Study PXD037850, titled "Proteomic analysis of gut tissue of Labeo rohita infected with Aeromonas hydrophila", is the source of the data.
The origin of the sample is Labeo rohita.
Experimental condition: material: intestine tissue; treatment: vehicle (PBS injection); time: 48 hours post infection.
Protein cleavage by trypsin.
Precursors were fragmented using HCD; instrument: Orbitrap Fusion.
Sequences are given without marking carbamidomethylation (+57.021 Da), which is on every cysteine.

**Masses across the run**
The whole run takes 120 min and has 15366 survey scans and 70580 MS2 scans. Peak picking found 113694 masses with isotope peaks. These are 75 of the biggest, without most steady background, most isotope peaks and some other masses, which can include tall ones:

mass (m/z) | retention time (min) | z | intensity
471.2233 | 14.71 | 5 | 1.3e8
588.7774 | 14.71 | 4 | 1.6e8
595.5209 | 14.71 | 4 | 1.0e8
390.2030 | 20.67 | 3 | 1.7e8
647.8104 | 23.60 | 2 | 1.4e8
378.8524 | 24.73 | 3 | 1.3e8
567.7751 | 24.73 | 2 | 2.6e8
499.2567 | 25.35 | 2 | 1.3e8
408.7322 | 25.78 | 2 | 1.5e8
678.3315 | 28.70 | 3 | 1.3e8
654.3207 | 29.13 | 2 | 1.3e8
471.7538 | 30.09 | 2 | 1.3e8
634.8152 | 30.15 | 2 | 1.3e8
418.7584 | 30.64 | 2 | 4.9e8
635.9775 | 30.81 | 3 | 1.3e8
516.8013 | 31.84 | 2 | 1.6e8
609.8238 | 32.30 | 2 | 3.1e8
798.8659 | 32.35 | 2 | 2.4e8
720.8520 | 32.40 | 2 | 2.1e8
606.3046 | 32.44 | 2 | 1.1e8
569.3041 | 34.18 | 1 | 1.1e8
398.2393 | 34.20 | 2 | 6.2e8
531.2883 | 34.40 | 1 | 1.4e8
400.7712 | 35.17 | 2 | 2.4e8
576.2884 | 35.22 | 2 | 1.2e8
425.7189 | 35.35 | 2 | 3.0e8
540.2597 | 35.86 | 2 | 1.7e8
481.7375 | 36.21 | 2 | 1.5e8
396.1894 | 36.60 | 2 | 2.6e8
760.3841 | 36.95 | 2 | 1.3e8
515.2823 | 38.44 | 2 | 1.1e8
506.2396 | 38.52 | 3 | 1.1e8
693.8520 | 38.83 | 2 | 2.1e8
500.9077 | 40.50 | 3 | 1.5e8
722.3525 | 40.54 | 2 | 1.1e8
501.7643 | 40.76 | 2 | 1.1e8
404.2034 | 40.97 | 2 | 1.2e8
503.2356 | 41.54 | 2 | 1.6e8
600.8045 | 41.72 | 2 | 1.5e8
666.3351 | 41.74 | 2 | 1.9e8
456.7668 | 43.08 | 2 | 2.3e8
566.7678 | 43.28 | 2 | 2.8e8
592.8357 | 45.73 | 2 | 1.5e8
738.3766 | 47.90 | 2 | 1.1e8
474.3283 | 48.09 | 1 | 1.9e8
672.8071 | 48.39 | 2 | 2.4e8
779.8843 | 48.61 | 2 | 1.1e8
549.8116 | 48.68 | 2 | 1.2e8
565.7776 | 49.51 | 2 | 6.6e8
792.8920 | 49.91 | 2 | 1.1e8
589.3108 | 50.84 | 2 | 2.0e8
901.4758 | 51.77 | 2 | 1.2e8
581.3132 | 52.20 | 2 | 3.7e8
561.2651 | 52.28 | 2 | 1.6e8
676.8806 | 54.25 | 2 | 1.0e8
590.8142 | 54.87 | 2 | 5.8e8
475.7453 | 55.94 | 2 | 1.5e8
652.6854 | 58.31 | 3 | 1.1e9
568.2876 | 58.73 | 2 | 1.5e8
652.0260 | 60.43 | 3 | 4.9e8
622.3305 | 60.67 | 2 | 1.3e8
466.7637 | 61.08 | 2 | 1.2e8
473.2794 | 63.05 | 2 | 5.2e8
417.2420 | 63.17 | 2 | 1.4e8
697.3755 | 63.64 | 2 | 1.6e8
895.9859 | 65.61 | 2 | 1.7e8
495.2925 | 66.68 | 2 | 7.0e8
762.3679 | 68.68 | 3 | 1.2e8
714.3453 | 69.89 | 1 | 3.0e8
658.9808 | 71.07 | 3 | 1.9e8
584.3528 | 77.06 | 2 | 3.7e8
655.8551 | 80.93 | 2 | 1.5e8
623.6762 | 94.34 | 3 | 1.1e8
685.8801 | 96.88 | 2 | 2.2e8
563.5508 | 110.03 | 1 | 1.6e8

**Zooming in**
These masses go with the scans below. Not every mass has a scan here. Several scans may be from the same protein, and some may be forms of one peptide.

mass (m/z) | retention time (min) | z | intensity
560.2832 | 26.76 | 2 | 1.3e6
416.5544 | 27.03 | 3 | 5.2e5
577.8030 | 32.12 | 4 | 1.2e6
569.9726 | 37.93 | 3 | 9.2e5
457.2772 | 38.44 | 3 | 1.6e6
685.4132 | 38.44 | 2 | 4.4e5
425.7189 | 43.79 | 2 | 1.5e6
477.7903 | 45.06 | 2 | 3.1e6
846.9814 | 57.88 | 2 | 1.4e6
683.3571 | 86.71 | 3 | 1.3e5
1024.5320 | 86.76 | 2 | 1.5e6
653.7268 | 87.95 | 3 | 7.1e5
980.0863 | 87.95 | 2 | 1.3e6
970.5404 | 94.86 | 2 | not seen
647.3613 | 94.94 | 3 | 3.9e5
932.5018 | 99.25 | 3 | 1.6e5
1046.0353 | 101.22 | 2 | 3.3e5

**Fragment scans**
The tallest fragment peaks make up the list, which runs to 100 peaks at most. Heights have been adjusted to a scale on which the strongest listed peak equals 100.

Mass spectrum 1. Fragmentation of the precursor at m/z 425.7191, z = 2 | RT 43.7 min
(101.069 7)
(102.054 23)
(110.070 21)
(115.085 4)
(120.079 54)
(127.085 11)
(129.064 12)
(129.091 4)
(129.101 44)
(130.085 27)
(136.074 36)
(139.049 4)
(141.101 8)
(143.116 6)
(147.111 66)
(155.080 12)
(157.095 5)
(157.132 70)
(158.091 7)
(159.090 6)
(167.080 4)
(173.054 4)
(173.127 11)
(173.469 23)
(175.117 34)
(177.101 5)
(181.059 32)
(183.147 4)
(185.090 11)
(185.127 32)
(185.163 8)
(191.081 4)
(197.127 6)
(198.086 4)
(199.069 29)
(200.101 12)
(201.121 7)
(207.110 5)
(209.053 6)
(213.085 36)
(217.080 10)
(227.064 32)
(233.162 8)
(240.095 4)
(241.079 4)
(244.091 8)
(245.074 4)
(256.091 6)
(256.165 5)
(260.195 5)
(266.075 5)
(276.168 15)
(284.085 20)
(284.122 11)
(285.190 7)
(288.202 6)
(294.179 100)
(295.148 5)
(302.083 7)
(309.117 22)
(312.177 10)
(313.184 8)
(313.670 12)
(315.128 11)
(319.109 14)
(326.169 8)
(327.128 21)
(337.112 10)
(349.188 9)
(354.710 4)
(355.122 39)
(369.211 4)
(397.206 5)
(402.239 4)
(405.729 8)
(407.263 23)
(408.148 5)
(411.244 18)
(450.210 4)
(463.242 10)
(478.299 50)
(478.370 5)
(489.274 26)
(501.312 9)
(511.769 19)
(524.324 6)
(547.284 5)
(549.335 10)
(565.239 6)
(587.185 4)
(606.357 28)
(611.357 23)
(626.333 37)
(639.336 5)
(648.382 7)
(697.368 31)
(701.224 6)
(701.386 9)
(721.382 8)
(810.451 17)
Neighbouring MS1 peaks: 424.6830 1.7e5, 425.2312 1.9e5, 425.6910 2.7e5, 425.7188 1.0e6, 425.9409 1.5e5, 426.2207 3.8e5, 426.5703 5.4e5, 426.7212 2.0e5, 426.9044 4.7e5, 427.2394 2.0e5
Candidates, best first:
1. EDGAAIFK	confident
Peak annotations: 294.179 = y2, 147.111 = y1, 120.079 = imm. F, 478.299 = y4, 129.101 = y1-H2O, 355.122 = b4-H2O, 227.064 = b2-H2O, 606.357 = y6, 130.085 = y1-NH3, 407.263 = y3, 102.054 = a1, 284.085 = b3-H2O, 276.168 = y2-H2O, 200.101 = GAA internal, 315.128 = DGAA internal, 217.080 = a2, 549.335 = y5, 313.184 = GAAI internal, 721.382 = y7, 244.091 = DGA internal, 245.074 = b2
Likely interfering peptide: ALAPDLAHSNIR, 3+, precursor 426.57. Ions: 175.117 = y1, 185.127 = b2, 256.165 = b3, 288.202 = y2, 489.274 = y4, 626.333 = y5, 697.368 = y6, 810.451 = y7

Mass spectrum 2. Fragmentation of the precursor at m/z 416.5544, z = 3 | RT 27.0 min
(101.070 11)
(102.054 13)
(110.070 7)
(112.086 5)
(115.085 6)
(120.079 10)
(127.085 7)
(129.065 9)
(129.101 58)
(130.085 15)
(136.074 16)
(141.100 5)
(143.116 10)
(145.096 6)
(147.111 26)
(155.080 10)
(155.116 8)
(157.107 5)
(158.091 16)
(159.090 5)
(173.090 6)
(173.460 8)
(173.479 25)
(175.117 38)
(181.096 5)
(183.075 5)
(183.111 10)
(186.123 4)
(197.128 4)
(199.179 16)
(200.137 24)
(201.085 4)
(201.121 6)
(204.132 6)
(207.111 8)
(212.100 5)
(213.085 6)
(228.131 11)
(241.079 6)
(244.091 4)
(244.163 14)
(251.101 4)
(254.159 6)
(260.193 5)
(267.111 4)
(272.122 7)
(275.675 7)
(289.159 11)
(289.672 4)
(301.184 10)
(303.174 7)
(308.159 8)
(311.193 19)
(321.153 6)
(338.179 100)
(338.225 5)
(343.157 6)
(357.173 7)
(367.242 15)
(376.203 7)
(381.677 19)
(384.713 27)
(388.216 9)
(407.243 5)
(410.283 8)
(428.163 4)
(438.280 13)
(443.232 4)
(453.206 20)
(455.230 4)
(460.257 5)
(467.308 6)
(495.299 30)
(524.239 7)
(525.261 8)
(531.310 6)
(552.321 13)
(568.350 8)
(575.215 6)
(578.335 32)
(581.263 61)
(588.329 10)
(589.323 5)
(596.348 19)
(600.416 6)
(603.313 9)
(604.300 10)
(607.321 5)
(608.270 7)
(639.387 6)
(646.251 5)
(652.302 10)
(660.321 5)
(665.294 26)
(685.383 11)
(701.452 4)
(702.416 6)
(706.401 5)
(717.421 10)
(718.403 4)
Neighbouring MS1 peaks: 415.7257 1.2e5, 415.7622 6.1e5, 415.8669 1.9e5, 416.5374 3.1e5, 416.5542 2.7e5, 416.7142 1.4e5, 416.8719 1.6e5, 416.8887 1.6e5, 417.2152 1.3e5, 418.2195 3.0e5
Candidates, best first:
1. RPIAGTAGADYR	confident
Peak annotations: 338.179 = y2, 581.263 = y5, 175.117 = y1, 578.335 = b6-H2O, 495.299 = b5, 453.206 = y3, 596.348 = b6, 136.074 = imm. Y, 158.091 = y1-NH3, 367.242 = b3, 438.280 = b4, 652.302 = y6, 568.350 = a6, 410.283 = a4, 524.239 = y4, 254.159 = b2, 321.153 = y2-NH3, 467.308 = a5, 706.401 = b8-H2O, 157.107 = y1-H2O, 112.086 = imm. R-NH3, 289.672 = b6-H2O^2, 244.091 = GAD internal

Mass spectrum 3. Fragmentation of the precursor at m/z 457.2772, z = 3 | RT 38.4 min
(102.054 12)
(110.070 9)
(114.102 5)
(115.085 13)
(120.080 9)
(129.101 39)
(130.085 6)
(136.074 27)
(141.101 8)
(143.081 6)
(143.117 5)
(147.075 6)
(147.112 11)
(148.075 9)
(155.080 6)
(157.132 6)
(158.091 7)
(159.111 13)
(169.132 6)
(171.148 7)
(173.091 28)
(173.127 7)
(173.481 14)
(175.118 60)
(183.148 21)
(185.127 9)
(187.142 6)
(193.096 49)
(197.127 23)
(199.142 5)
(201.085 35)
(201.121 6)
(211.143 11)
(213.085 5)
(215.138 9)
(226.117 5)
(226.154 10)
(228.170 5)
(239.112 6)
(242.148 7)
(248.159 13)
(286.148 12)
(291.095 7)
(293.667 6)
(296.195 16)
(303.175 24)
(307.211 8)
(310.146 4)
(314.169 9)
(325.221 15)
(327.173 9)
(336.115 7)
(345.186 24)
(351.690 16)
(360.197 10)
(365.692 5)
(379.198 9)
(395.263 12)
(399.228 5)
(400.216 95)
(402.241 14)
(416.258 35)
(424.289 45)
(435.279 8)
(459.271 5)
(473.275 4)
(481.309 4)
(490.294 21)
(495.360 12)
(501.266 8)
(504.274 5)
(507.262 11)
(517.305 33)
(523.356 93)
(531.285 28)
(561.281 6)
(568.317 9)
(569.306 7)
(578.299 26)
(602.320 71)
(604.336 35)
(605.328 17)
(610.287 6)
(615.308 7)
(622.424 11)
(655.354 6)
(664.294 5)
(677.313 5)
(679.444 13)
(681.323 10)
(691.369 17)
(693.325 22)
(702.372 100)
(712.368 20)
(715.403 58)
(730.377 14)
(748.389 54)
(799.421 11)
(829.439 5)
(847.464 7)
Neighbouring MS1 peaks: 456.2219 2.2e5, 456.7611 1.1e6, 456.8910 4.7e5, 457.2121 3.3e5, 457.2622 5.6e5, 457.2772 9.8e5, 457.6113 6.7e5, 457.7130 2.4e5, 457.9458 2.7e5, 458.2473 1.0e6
Candidates, best first:
1. KPVVVVGSSTLQR	confident
Peak annotations: 523.356 = b5, 175.118 = y1, 748.389 = y7, 424.289 = b4, 416.258 = y3, 604.336 = y5, 517.305 = y4, 303.175 = y2, 691.369 = y6, 296.195 = PVV internal, 325.221 = b3, 730.377 = y7-H2O, 679.444 = b7, 495.360 = a5, 395.263 = PVVV internal, 286.148 = y2-NH3, 622.424 = b6, 226.154 = b2, 307.211 = b3-H2O, 158.091 = y1-NH3, 847.464 = y8, 293.667 = y5-H2O^2, 365.692 = y7-H2O^2, 829.439 = y8-H2O, 399.228 = y3-NH3
Likely interfering peptide: AEIAELNR, 2+, precursor 458.25. Ions: 201.085 = b2, 314.169 = b3, 402.241 = y3, 531.285 = y4, 602.320 = y5, 715.403 = y6

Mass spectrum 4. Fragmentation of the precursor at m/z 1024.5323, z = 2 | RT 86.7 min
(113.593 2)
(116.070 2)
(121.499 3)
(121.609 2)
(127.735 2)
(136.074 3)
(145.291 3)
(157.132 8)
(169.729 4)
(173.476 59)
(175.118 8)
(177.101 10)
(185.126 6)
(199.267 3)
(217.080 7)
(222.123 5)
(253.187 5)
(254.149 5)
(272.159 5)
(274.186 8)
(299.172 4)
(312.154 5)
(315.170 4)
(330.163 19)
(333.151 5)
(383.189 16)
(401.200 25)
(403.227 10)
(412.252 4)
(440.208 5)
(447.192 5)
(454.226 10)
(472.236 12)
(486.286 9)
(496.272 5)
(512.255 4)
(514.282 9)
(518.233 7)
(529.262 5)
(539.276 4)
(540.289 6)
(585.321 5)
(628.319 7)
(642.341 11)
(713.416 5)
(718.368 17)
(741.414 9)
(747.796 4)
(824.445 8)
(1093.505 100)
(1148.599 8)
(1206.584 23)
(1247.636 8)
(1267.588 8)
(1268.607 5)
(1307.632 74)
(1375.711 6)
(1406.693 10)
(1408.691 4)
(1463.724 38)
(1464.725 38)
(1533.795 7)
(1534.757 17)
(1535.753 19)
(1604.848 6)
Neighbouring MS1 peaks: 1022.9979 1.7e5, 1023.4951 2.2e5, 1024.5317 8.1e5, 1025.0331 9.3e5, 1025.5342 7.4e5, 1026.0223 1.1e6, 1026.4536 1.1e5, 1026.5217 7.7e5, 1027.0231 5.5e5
Candidates, best first:
1. AISELAGVTLPYDTVDEVR	confident
Peak annotations: 1093.505 = y9, 1307.632 = y11, 1464.725 = y13 iso1, 1463.724 = y13, 401.200 = b4, 1206.584 = y10, 1535.753 = y14 iso1, 330.163 = ISE internal, 718.368 = y6, 1534.757 = y14, 383.189 = b4-H2O, 642.341 = b7, 403.227 = y3, 1406.693 = y12, 486.286 = a5, 741.414 = b8, 514.282 = b5, 157.132 = a2, 175.118 = y1, 824.445 = b9-H2O, 274.186 = y2, 217.080 = SE internal, 185.126 = b2, 585.321 = b6, 713.416 = a8, 272.159 = b3, 254.149 = b3-H2O, 312.154 = ISE-H2O internal, 496.272 = b5-H2O, 136.074 = imm. Y

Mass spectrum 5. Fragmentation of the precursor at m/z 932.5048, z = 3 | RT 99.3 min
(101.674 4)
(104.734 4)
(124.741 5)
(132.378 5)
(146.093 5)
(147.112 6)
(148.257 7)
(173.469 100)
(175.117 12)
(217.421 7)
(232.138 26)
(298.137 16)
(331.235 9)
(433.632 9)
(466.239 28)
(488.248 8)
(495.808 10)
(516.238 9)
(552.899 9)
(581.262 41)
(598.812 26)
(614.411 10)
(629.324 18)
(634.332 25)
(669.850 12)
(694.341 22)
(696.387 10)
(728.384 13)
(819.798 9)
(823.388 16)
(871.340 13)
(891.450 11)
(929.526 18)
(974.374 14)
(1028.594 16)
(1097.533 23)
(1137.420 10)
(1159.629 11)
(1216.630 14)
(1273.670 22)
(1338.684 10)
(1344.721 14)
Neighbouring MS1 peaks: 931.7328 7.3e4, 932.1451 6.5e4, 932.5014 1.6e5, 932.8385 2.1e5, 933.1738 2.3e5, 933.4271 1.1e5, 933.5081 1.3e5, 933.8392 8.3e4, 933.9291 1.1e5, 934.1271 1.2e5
Candidates, best first:
1. VAGALQGVQGSEVAAIAGGMVDAEALVALK	probable
Peak annotations: 1097.533 = b12, 1273.670 = y13, 929.526 = y9, 1028.594 = y10, 1216.630 = y12, 1344.721 = y14, 1159.629 = y11, 1338.684 = b15, 614.411 = y6, 696.387 = b8, 331.235 = y3, 147.112 = y1

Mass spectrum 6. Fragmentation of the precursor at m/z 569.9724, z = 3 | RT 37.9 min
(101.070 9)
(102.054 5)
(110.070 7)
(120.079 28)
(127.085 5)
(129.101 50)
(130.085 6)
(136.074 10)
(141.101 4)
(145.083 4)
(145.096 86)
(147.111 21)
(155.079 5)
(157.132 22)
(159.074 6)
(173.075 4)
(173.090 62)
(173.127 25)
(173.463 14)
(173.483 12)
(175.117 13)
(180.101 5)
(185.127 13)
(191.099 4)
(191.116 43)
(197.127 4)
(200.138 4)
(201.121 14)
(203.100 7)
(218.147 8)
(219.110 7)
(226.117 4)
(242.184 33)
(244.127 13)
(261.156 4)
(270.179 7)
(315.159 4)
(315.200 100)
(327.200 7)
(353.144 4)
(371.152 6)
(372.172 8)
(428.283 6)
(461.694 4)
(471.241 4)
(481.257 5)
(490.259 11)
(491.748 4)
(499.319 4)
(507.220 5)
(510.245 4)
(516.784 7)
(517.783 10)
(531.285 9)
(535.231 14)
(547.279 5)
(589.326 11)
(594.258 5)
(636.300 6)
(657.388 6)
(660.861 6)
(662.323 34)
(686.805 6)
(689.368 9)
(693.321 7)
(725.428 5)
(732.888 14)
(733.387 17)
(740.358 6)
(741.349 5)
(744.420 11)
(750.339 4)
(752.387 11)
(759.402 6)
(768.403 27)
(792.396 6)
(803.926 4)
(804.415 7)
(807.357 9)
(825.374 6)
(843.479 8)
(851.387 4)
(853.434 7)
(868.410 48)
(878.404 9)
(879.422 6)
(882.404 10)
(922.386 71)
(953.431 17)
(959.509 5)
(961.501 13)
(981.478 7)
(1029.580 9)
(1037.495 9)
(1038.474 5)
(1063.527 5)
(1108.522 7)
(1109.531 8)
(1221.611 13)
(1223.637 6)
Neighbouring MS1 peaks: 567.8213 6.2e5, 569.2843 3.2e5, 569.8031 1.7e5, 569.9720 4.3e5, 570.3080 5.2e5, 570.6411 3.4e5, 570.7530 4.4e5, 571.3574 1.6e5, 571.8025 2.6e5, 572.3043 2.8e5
Candidates, best first:
1. TAASGPGHSVVSSAAIPAK	confident
Peak annotations: 315.200 = y3, 145.096 = a2, 173.090 = b2, 129.101 = y1-H2O, 768.403 = y17^2, 147.111 = y1, 733.387 = y16^2 iso1, 732.888 = y16^2, 201.121 = y2-NH3, 244.127 = b3, 744.420 = y8, 689.368 = y15^2, 1029.580 = y11, 218.147 = y2, 843.479 = y9, 110.070 = imm. H, 660.861 = y14^2, 130.085 = y1-NH3, 759.402 = y17-H2O^2, 657.388 = y7, 428.283 = y4, 155.079 = b2-H2O, 803.926 = y18^2, 499.319 = y5, 226.117 = b3-H2O, 200.138 = y2-H2O
Likely interfering peptide: ESATYVSEVR, 2+, precursor 570.78. Ions: 175.117 = y1, 490.259 = y4, 589.326 = y5, 752.387 = y6, 853.434 = y7

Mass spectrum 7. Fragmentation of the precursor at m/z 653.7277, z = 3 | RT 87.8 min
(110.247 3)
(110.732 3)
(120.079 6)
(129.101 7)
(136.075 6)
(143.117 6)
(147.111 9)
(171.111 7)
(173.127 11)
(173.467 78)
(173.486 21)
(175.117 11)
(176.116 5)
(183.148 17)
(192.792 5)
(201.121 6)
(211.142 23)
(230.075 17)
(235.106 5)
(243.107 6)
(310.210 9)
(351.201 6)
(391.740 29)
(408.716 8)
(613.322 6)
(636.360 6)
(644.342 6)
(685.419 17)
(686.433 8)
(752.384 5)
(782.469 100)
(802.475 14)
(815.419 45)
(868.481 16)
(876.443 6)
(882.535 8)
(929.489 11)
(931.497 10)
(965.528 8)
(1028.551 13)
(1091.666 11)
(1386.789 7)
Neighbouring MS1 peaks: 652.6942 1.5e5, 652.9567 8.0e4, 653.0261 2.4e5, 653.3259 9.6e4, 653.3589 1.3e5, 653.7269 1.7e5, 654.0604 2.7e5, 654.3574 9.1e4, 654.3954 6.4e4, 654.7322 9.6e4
Candidates, best first:
1. AVNQSLLAAPLVPPQLTVK	probable
Peak annotations: 782.469 = y7, 391.740 = y7^2, 685.419 = y6, 868.481 = b9, 1091.666 = y10, 310.210 = PLV internal, 147.111 = y1, 965.528 = b10, 171.111 = b2, 129.101 = y1-H2O, 613.322 = b6, 143.117 = a2

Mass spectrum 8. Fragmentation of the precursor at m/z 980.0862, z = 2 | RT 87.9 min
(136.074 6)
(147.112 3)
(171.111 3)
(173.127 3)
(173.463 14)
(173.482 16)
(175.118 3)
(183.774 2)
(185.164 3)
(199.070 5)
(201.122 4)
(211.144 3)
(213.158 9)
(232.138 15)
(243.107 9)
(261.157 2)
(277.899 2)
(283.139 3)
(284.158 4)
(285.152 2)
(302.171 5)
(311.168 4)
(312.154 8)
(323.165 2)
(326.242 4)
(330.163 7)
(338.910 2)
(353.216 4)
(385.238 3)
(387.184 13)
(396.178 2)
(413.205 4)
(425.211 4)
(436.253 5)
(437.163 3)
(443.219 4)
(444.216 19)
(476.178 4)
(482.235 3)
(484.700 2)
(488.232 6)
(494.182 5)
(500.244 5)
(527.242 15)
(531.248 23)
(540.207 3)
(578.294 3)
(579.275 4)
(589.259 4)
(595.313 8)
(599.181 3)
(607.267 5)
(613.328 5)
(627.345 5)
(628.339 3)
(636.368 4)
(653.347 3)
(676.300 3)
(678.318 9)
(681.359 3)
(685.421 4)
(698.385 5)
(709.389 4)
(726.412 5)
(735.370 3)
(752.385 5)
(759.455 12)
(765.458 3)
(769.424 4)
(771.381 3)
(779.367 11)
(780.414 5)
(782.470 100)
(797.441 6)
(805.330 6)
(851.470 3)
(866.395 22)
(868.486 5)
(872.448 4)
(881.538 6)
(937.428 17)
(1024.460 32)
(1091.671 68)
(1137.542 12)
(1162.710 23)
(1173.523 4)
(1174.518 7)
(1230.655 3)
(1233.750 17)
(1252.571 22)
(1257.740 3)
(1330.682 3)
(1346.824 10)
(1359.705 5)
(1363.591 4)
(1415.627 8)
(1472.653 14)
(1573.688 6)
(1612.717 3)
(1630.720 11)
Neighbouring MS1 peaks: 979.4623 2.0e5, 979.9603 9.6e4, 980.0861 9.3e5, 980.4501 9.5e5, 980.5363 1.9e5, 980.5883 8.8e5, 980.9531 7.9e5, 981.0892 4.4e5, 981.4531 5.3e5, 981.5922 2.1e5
The same neutral mass as scan 7, at another charge and at about the same time. The peaks in common include scan 7's b2, b6, b9, y1, y6, y7 and y10.
Candidates, best first:
1. AVNQSLLAAPLVPPQLTVK	confident
Peak annotations: 782.470 = y7, 1091.671 = y10, 1162.710 = y11, 1233.750 = y12, 1346.824 = y13, 595.313 = b6-H2O, 797.441 = b8, 881.538 = y8, 613.328 = b6, 436.253 = PPQL internal, 868.486 = b9, 780.414 = b8-NH3, 500.244 = b5, 726.412 = b7, 709.389 = b7-NH3, 685.421 = y6, 413.205 = b4, 636.368 = PPQLTV internal, 443.219 = NQSL internal, 353.216 = LAAP internal, 482.235 = b5-H2O, 765.458 = y7-NH3, 147.112 = y1, 385.238 = SLLA internal, 851.470 = b9-NH3, 171.111 = b2, 396.178 = b4-NH3, 285.152 = b3

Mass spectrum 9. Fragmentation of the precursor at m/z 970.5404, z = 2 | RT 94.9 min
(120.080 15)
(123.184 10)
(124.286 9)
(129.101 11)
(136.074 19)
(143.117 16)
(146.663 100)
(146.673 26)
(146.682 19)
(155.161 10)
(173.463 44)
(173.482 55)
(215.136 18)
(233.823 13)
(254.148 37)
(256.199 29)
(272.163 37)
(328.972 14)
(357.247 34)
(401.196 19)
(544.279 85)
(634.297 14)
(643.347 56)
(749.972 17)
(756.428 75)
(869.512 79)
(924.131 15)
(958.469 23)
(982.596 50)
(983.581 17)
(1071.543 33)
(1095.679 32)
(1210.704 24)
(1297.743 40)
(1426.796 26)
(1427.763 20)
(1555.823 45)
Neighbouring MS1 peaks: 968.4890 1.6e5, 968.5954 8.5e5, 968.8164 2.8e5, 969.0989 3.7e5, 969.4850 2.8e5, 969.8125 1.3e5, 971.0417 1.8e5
Candidates, best first:
1. ITGIEESDLLLLVGTNPR	confident
Peak annotations: 544.279 = y5, 869.512 = y8, 756.428 = y7, 643.347 = y6, 982.596 = y9, 1555.823 = y14, 1297.743 = y12, 272.163 = b3, 254.148 = b3-H2O, 1071.543 = b10, 1095.679 = y10, 1426.796 = y13, 1210.704 = y11, 958.469 = b9, 401.196 = TGIE internal, 215.136 = b2

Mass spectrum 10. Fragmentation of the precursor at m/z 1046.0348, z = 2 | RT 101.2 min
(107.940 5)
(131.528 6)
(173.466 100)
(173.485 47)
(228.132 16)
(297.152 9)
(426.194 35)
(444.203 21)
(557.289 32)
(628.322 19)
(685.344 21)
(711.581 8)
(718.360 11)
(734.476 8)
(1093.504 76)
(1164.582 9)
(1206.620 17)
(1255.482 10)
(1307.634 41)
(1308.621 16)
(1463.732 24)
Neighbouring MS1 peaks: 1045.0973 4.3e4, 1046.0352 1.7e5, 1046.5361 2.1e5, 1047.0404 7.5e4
Relative to scan 4, this peptide measures about 43.00 Da heavier. The peaks in common include scan 4's y6, y9, y11 and y13. Shifted by that mass: that scan's b2 to 228.132, b4 to 444.203, b5 to 557.289, b6 to 628.322, b7 to 685.344.
Candidates, best first:
1. (+43.01)-AISELAGVTLPYDTVDEVR	probable
Peak annotations: 1093.504 = y9, 1307.634 = y11, 426.194 = b4-H2O, 557.289 = b5, 1463.732 = y13, 685.344 = b7, 444.203 = b4, 628.322 = b6, 228.132 = b2, 718.360 = y6, 297.152 = b3-H2O

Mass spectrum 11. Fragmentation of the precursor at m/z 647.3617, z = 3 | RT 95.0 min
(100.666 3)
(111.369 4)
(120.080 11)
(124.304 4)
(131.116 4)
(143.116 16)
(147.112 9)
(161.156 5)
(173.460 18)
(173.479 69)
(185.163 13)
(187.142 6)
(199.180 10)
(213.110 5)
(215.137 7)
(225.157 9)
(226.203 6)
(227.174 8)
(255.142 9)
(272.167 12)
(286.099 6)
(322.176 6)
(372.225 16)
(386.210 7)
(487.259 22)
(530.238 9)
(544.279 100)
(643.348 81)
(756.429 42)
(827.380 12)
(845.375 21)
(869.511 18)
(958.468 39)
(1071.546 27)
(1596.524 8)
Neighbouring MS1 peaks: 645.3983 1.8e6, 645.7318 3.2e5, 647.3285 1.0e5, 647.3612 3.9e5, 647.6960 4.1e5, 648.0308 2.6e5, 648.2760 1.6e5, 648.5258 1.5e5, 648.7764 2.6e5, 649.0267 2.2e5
The same neutral mass as scan 9, in a different charge state and at about the same time. The peaks in common include scan 9's b2, b9, b10, y5, y6, y7 and y8.
Candidates, best first:
1. ITGIEESDLLLLVGTNPR	confident
Peak annotations: 544.279 = y5, 643.348 = y6, 756.429 = y7, 958.468 = b9, 1071.546 = b10, 487.259 = y4, 845.375 = b8, 869.511 = y8, 272.167 = y2, 827.380 = b8-H2O, 199.180 = LL-CO internal, 255.142 = y2-NH3, 227.174 = LL internal, 386.210 = y3, 215.137 = b2, 322.176 = y6^2, 187.142 = a2

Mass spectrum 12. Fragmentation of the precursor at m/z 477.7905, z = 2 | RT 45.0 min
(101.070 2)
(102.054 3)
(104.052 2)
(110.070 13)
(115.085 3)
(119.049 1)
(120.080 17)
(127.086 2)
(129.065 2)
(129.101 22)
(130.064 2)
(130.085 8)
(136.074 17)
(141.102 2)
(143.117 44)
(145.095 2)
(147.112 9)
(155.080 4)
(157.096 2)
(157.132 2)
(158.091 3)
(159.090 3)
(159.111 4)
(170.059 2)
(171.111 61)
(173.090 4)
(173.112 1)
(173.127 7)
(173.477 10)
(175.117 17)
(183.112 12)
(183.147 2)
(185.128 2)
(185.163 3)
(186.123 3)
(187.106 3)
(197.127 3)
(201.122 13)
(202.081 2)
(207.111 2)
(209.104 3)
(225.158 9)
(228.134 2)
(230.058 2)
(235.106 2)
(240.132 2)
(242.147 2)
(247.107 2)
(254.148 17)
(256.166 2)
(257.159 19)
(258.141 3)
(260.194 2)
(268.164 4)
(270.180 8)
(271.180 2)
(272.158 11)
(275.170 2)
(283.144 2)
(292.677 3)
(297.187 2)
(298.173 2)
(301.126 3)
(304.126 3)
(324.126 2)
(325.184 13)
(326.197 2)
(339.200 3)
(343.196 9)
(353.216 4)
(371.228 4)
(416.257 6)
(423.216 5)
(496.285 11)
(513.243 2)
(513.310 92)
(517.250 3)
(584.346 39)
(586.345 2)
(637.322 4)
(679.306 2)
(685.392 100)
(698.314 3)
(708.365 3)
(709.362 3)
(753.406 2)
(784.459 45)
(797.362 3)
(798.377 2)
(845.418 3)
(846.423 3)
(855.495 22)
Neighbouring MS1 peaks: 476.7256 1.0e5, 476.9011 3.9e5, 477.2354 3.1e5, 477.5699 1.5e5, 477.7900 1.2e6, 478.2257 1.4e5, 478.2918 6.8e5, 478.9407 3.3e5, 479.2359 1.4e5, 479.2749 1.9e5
Candidates, best first:
1. VAVTAPGLAR	confident
Peak annotations: 685.392 = y7, 513.310 = y5, 171.111 = b2, 784.459 = y8, 143.117 = a2, 584.346 = y6, 855.495 = y9, 257.159 = y5^2, 175.117 = y1, 254.148 = AVT-H2O internal, 201.122 = VT internal, 183.112 = VT-H2O internal, 496.285 = y5-NH3, 272.158 = AVT internal, 343.196 = AVTA internal, 270.180 = b3, 173.127 = VT-CO internal, 416.257 = y4, 173.090 = TA internal, 155.080 = PG internal, 353.216 = b4-H2O, 268.164 = PGL internal, 371.228 = b4, 292.677 = y6^2, 158.091 = y1-NH3, 339.200 = APGL internal, 157.132 = LA-CO internal, 145.095 = TA-CO internal, 242.147 = GLA internal, 127.086 = PG-CO internal, 185.128 = LA internal

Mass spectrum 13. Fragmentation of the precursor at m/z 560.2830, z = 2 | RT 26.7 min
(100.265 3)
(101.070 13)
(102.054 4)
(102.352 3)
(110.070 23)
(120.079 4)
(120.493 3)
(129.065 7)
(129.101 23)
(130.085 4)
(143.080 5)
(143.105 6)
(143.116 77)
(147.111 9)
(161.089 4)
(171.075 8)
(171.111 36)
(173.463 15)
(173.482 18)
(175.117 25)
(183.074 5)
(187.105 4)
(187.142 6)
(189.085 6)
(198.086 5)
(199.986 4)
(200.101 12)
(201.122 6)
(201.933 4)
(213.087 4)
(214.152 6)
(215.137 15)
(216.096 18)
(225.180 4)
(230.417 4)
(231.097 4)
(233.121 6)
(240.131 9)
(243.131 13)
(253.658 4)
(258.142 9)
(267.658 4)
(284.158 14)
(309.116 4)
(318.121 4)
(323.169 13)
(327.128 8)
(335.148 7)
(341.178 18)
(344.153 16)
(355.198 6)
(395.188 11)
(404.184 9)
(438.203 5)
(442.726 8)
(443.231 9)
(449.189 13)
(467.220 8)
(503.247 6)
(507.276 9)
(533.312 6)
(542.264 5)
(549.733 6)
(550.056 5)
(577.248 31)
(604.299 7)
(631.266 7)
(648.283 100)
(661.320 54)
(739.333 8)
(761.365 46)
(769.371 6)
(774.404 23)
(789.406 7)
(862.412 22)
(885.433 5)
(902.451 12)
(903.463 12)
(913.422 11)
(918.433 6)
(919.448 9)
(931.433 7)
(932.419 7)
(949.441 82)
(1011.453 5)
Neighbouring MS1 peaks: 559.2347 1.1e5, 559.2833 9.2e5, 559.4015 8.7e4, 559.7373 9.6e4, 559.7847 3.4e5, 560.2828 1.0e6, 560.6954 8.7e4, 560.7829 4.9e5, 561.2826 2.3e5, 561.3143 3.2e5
Candidates, best first:
1. AVSTIAQNCR	confident
Peak annotations: 648.283 = y5, 949.441 = y8, 143.116 = a2, 761.365 = y6, 171.111 = b2, 577.248 = y4, 175.117 = y1, 862.412 = y7, 341.178 = b4-H2O, 215.137 = TI internal, 101.070 = imm. Q, 449.189 = y3, 200.101 = AQ internal, 240.131 = b3-H2O, 258.142 = b3, 171.075 = ST-H2O internal, 335.148 = y2, 932.419 = y8-NH3, 931.433 = y8-H2O, 187.142 = TI-CO internal, 189.085 = ST internal, 318.121 = y2-NH3, 187.105 = VS internal, 161.089 = ST-CO internal
Likely interfering peptide: TNQIGTVNDR, 2+, precursor 559.28. Ions: 216.096 = b2, 344.153 = b3, 404.184 = y3, 604.299 = y5, 661.320 = y6, 774.404 = y7

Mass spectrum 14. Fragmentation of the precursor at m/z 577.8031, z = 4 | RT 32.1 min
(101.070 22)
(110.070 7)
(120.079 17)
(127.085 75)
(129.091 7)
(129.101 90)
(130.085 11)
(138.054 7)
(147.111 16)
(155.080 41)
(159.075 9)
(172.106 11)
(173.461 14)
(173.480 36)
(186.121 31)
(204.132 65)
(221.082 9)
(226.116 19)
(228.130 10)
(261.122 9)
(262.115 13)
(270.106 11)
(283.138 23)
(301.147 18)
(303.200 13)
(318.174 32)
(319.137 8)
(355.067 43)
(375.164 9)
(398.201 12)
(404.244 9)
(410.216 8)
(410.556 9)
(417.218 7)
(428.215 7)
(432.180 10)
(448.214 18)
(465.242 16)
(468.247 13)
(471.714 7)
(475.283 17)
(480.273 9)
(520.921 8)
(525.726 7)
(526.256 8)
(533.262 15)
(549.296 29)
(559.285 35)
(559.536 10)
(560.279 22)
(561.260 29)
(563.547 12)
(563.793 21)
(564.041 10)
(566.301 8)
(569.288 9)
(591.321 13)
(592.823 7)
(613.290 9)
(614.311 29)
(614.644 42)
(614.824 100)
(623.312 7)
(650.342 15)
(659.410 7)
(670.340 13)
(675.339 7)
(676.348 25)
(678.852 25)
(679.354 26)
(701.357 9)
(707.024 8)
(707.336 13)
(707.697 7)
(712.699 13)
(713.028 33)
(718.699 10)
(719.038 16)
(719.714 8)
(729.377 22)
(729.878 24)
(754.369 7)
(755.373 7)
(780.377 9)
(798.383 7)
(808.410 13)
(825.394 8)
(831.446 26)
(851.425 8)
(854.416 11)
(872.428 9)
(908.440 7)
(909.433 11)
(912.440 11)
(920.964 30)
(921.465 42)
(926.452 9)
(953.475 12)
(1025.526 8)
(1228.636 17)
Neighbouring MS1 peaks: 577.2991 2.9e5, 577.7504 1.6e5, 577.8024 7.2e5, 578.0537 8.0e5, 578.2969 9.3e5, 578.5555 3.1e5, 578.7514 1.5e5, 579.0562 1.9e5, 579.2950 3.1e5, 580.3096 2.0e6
Candidates, best first:
1. GPQGKPGAGTTGAPGDKGDAIATVGK	confident
Peak annotations: 614.824 = y13^2, 129.101 = y1-H2O, 127.085 = a2, 204.132 = y2, 921.465 = y21^2 iso1, 614.644 = y21^3 iso1, 155.080 = b2, 186.121 = y2-H2O, 920.964 = y21^2, 614.311 = y21^3, 831.446 = y9, 679.354 = y15^2 iso1, 678.852 = y15^2, 729.878 = y16^2 iso1, 283.138 = b3, 101.070 = imm. Q, 729.377 = y16^2, 226.116 = b5-NH3^2, 301.147 = GDK internal, 475.283 = y5, 1228.636 = y13, 147.111 = y1, 719.038 = y24^3 iso1, 650.342 = y14^2, 303.200 = y3, 808.410 = y18^2, 468.247 = b5, 670.340 = y15-NH3^2, 398.201 = PGDK internal, 130.085 = y1-NH3, 270.106 = PGD internal, 912.440 = y21-NH3^2, 718.699 = y24^3, 404.244 = y4, 872.428 = y20^2, 480.273 = y10^2, 851.425 = b10, 410.216 = y13^3, 825.394 = b19^2, 566.301 = y12^2, 659.410 = y7, 675.339 = b8-H2O, 908.440 = b21-H2O^2, 417.218 = b10-H2O^2

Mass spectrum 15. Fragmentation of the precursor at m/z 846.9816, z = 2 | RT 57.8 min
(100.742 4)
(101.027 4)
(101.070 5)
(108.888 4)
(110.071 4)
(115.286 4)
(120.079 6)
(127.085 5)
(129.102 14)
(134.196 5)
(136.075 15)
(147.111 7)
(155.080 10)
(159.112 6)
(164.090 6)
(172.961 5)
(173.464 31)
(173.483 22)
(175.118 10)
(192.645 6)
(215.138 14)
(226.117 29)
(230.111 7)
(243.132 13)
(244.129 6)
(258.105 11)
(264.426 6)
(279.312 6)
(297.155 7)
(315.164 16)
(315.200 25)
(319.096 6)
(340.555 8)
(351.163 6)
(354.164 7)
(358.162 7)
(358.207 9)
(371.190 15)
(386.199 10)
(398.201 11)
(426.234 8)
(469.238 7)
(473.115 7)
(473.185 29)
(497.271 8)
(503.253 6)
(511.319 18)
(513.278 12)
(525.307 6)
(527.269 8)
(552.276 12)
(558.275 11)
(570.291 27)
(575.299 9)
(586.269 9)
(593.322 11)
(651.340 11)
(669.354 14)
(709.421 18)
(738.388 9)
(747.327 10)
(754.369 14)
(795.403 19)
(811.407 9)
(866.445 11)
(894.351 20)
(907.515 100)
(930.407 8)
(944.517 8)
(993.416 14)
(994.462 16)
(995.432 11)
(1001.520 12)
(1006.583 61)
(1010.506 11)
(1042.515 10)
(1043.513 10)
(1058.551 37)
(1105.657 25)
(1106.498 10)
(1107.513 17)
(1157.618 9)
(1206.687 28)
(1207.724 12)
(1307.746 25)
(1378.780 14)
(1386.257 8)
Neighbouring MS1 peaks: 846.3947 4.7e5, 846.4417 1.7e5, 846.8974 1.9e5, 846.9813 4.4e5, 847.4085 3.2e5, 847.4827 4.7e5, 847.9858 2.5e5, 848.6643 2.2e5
Candidates, best first:
1. GSVAATTVVPTPTPVPAK	confident
Peak annotations: 907.515 = y9, 1006.583 = y10, 226.117 = b3-H2O, 1206.687 = y12, 570.291 = b7-H2O, 315.200 = y3, 1307.746 = y13, 1105.657 = y11, 709.421 = y7, 511.319 = y5, 315.164 = b4, 129.102 = y1-H2O, 669.354 = b8-H2O, 1378.780 = y14, 593.322 = PTPTPV internal, 386.199 = b5, 358.207 = a5, 297.155 = b4-H2O, 147.111 = y1, 469.238 = b6-H2O, 244.129 = b3
Likely interfering peptide: LEDDILVM(+15.99)EDQNNK, 2+, precursor 846.40. Ions: 243.132 = b2, 473.185 = b4, 503.253 = y4, 586.269 = b5, 894.351 = y7, 993.416 = y8, 1106.498 = y9

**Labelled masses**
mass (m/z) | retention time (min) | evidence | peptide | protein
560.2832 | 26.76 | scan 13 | AVSTIAQNCR | NADH-ubiquinone oxidoreductase 75 kDa mitochondrial-like protein (A0A498NNW4)
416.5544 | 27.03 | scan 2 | RPIAGTAGADYR | Testin (A0ABQ8LCD4)
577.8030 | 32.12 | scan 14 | GPQGKPGAGTTGAPGDKGDAIATVGK | Testin (A0ABQ8LCD4)
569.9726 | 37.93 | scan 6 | TAASGPGHSVVSSAAIPAK | Testin (A0ABQ8LCD4)
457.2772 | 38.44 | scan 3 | KPVVVVGSSTLQR | NADH-ubiquinone oxidoreductase 75 kDa mitochondrial-like protein (A0A498NNW4)
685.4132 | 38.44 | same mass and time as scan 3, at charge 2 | KPVVVVGSSTLQR | NADH-ubiquinone oxidoreductase 75 kDa mitochondrial-like protein (A0A498NNW4)
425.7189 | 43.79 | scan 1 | EDGAAIFK | NADH-ubiquinone oxidoreductase 75 kDa mitochondrial-like protein (A0A498NNW4)
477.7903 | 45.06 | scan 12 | VAVTAPGLAR | NADH-ubiquinone oxidoreductase 75 kDa mitochondrial-like protein (A0A498NNW4)
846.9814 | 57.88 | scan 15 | GSVAATTVVPTPTPVPAK | Testin (A0ABQ8LCD4)
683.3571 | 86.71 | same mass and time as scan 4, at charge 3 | AISELAGVTLPYDTVDEVR | NADH-ubiquinone oxidoreductase 75 kDa mitochondrial-like protein (A0A498NNW4)
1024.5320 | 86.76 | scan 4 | AISELAGVTLPYDTVDEVR | NADH-ubiquinone oxidoreductase 75 kDa mitochondrial-like protein (A0A498NNW4)
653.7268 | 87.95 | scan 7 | AVNQSLLAAPLVPPQLTVK | NADH-ubiquinone oxidoreductase 75 kDa mitochondrial-like protein (A0A498NNW4)
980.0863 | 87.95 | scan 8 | AVNQSLLAAPLVPPQLTVK | NADH-ubiquinone oxidoreductase 75 kDa mitochondrial-like protein (A0A498NNW4)
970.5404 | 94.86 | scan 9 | ITGIEESDLLLLVGTNPR | NADH-ubiquinone oxidoreductase 75 kDa mitochondrial-like protein (A0A498NNW4)
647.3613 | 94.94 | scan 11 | ITGIEESDLLLLVGTNPR | NADH-ubiquinone oxidoreductase 75 kDa mitochondrial-like protein (A0A498NNW4)
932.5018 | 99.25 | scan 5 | VAGALQGVQGSEVAAIAGGMVDAEALVALK | NADH-ubiquinone oxidoreductase 75 kDa mitochondrial-like protein (A0A498NNW4)
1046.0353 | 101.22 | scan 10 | (+43.01)-AISELAGVTLPYDTVDEVR | NADH-ubiquinone oxidoreductase 75 kDa mitochondrial-like protein (A0A498NNW4)

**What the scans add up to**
- Scans 1, 3, 4, 5, 7, 8, 9, 10, 11, 12 and 13: 8 peptides of NADH-ubiquinone oxidoreductase 75 kDa mitochondrial-like protein (ROHU_015528, A0A498NNW4). These scans cover residues 262-291, 327-344, 407-437, 544-553, 561-579 and 610-628 of its 1389 residues.
- Scans 2, 6, 14 and 15: 4 peptides of Testin (H4Q32_018472, A0ABQ8LCD4). These scans cover residues 142-178, 211-222 and 285-310 of its 527 residues.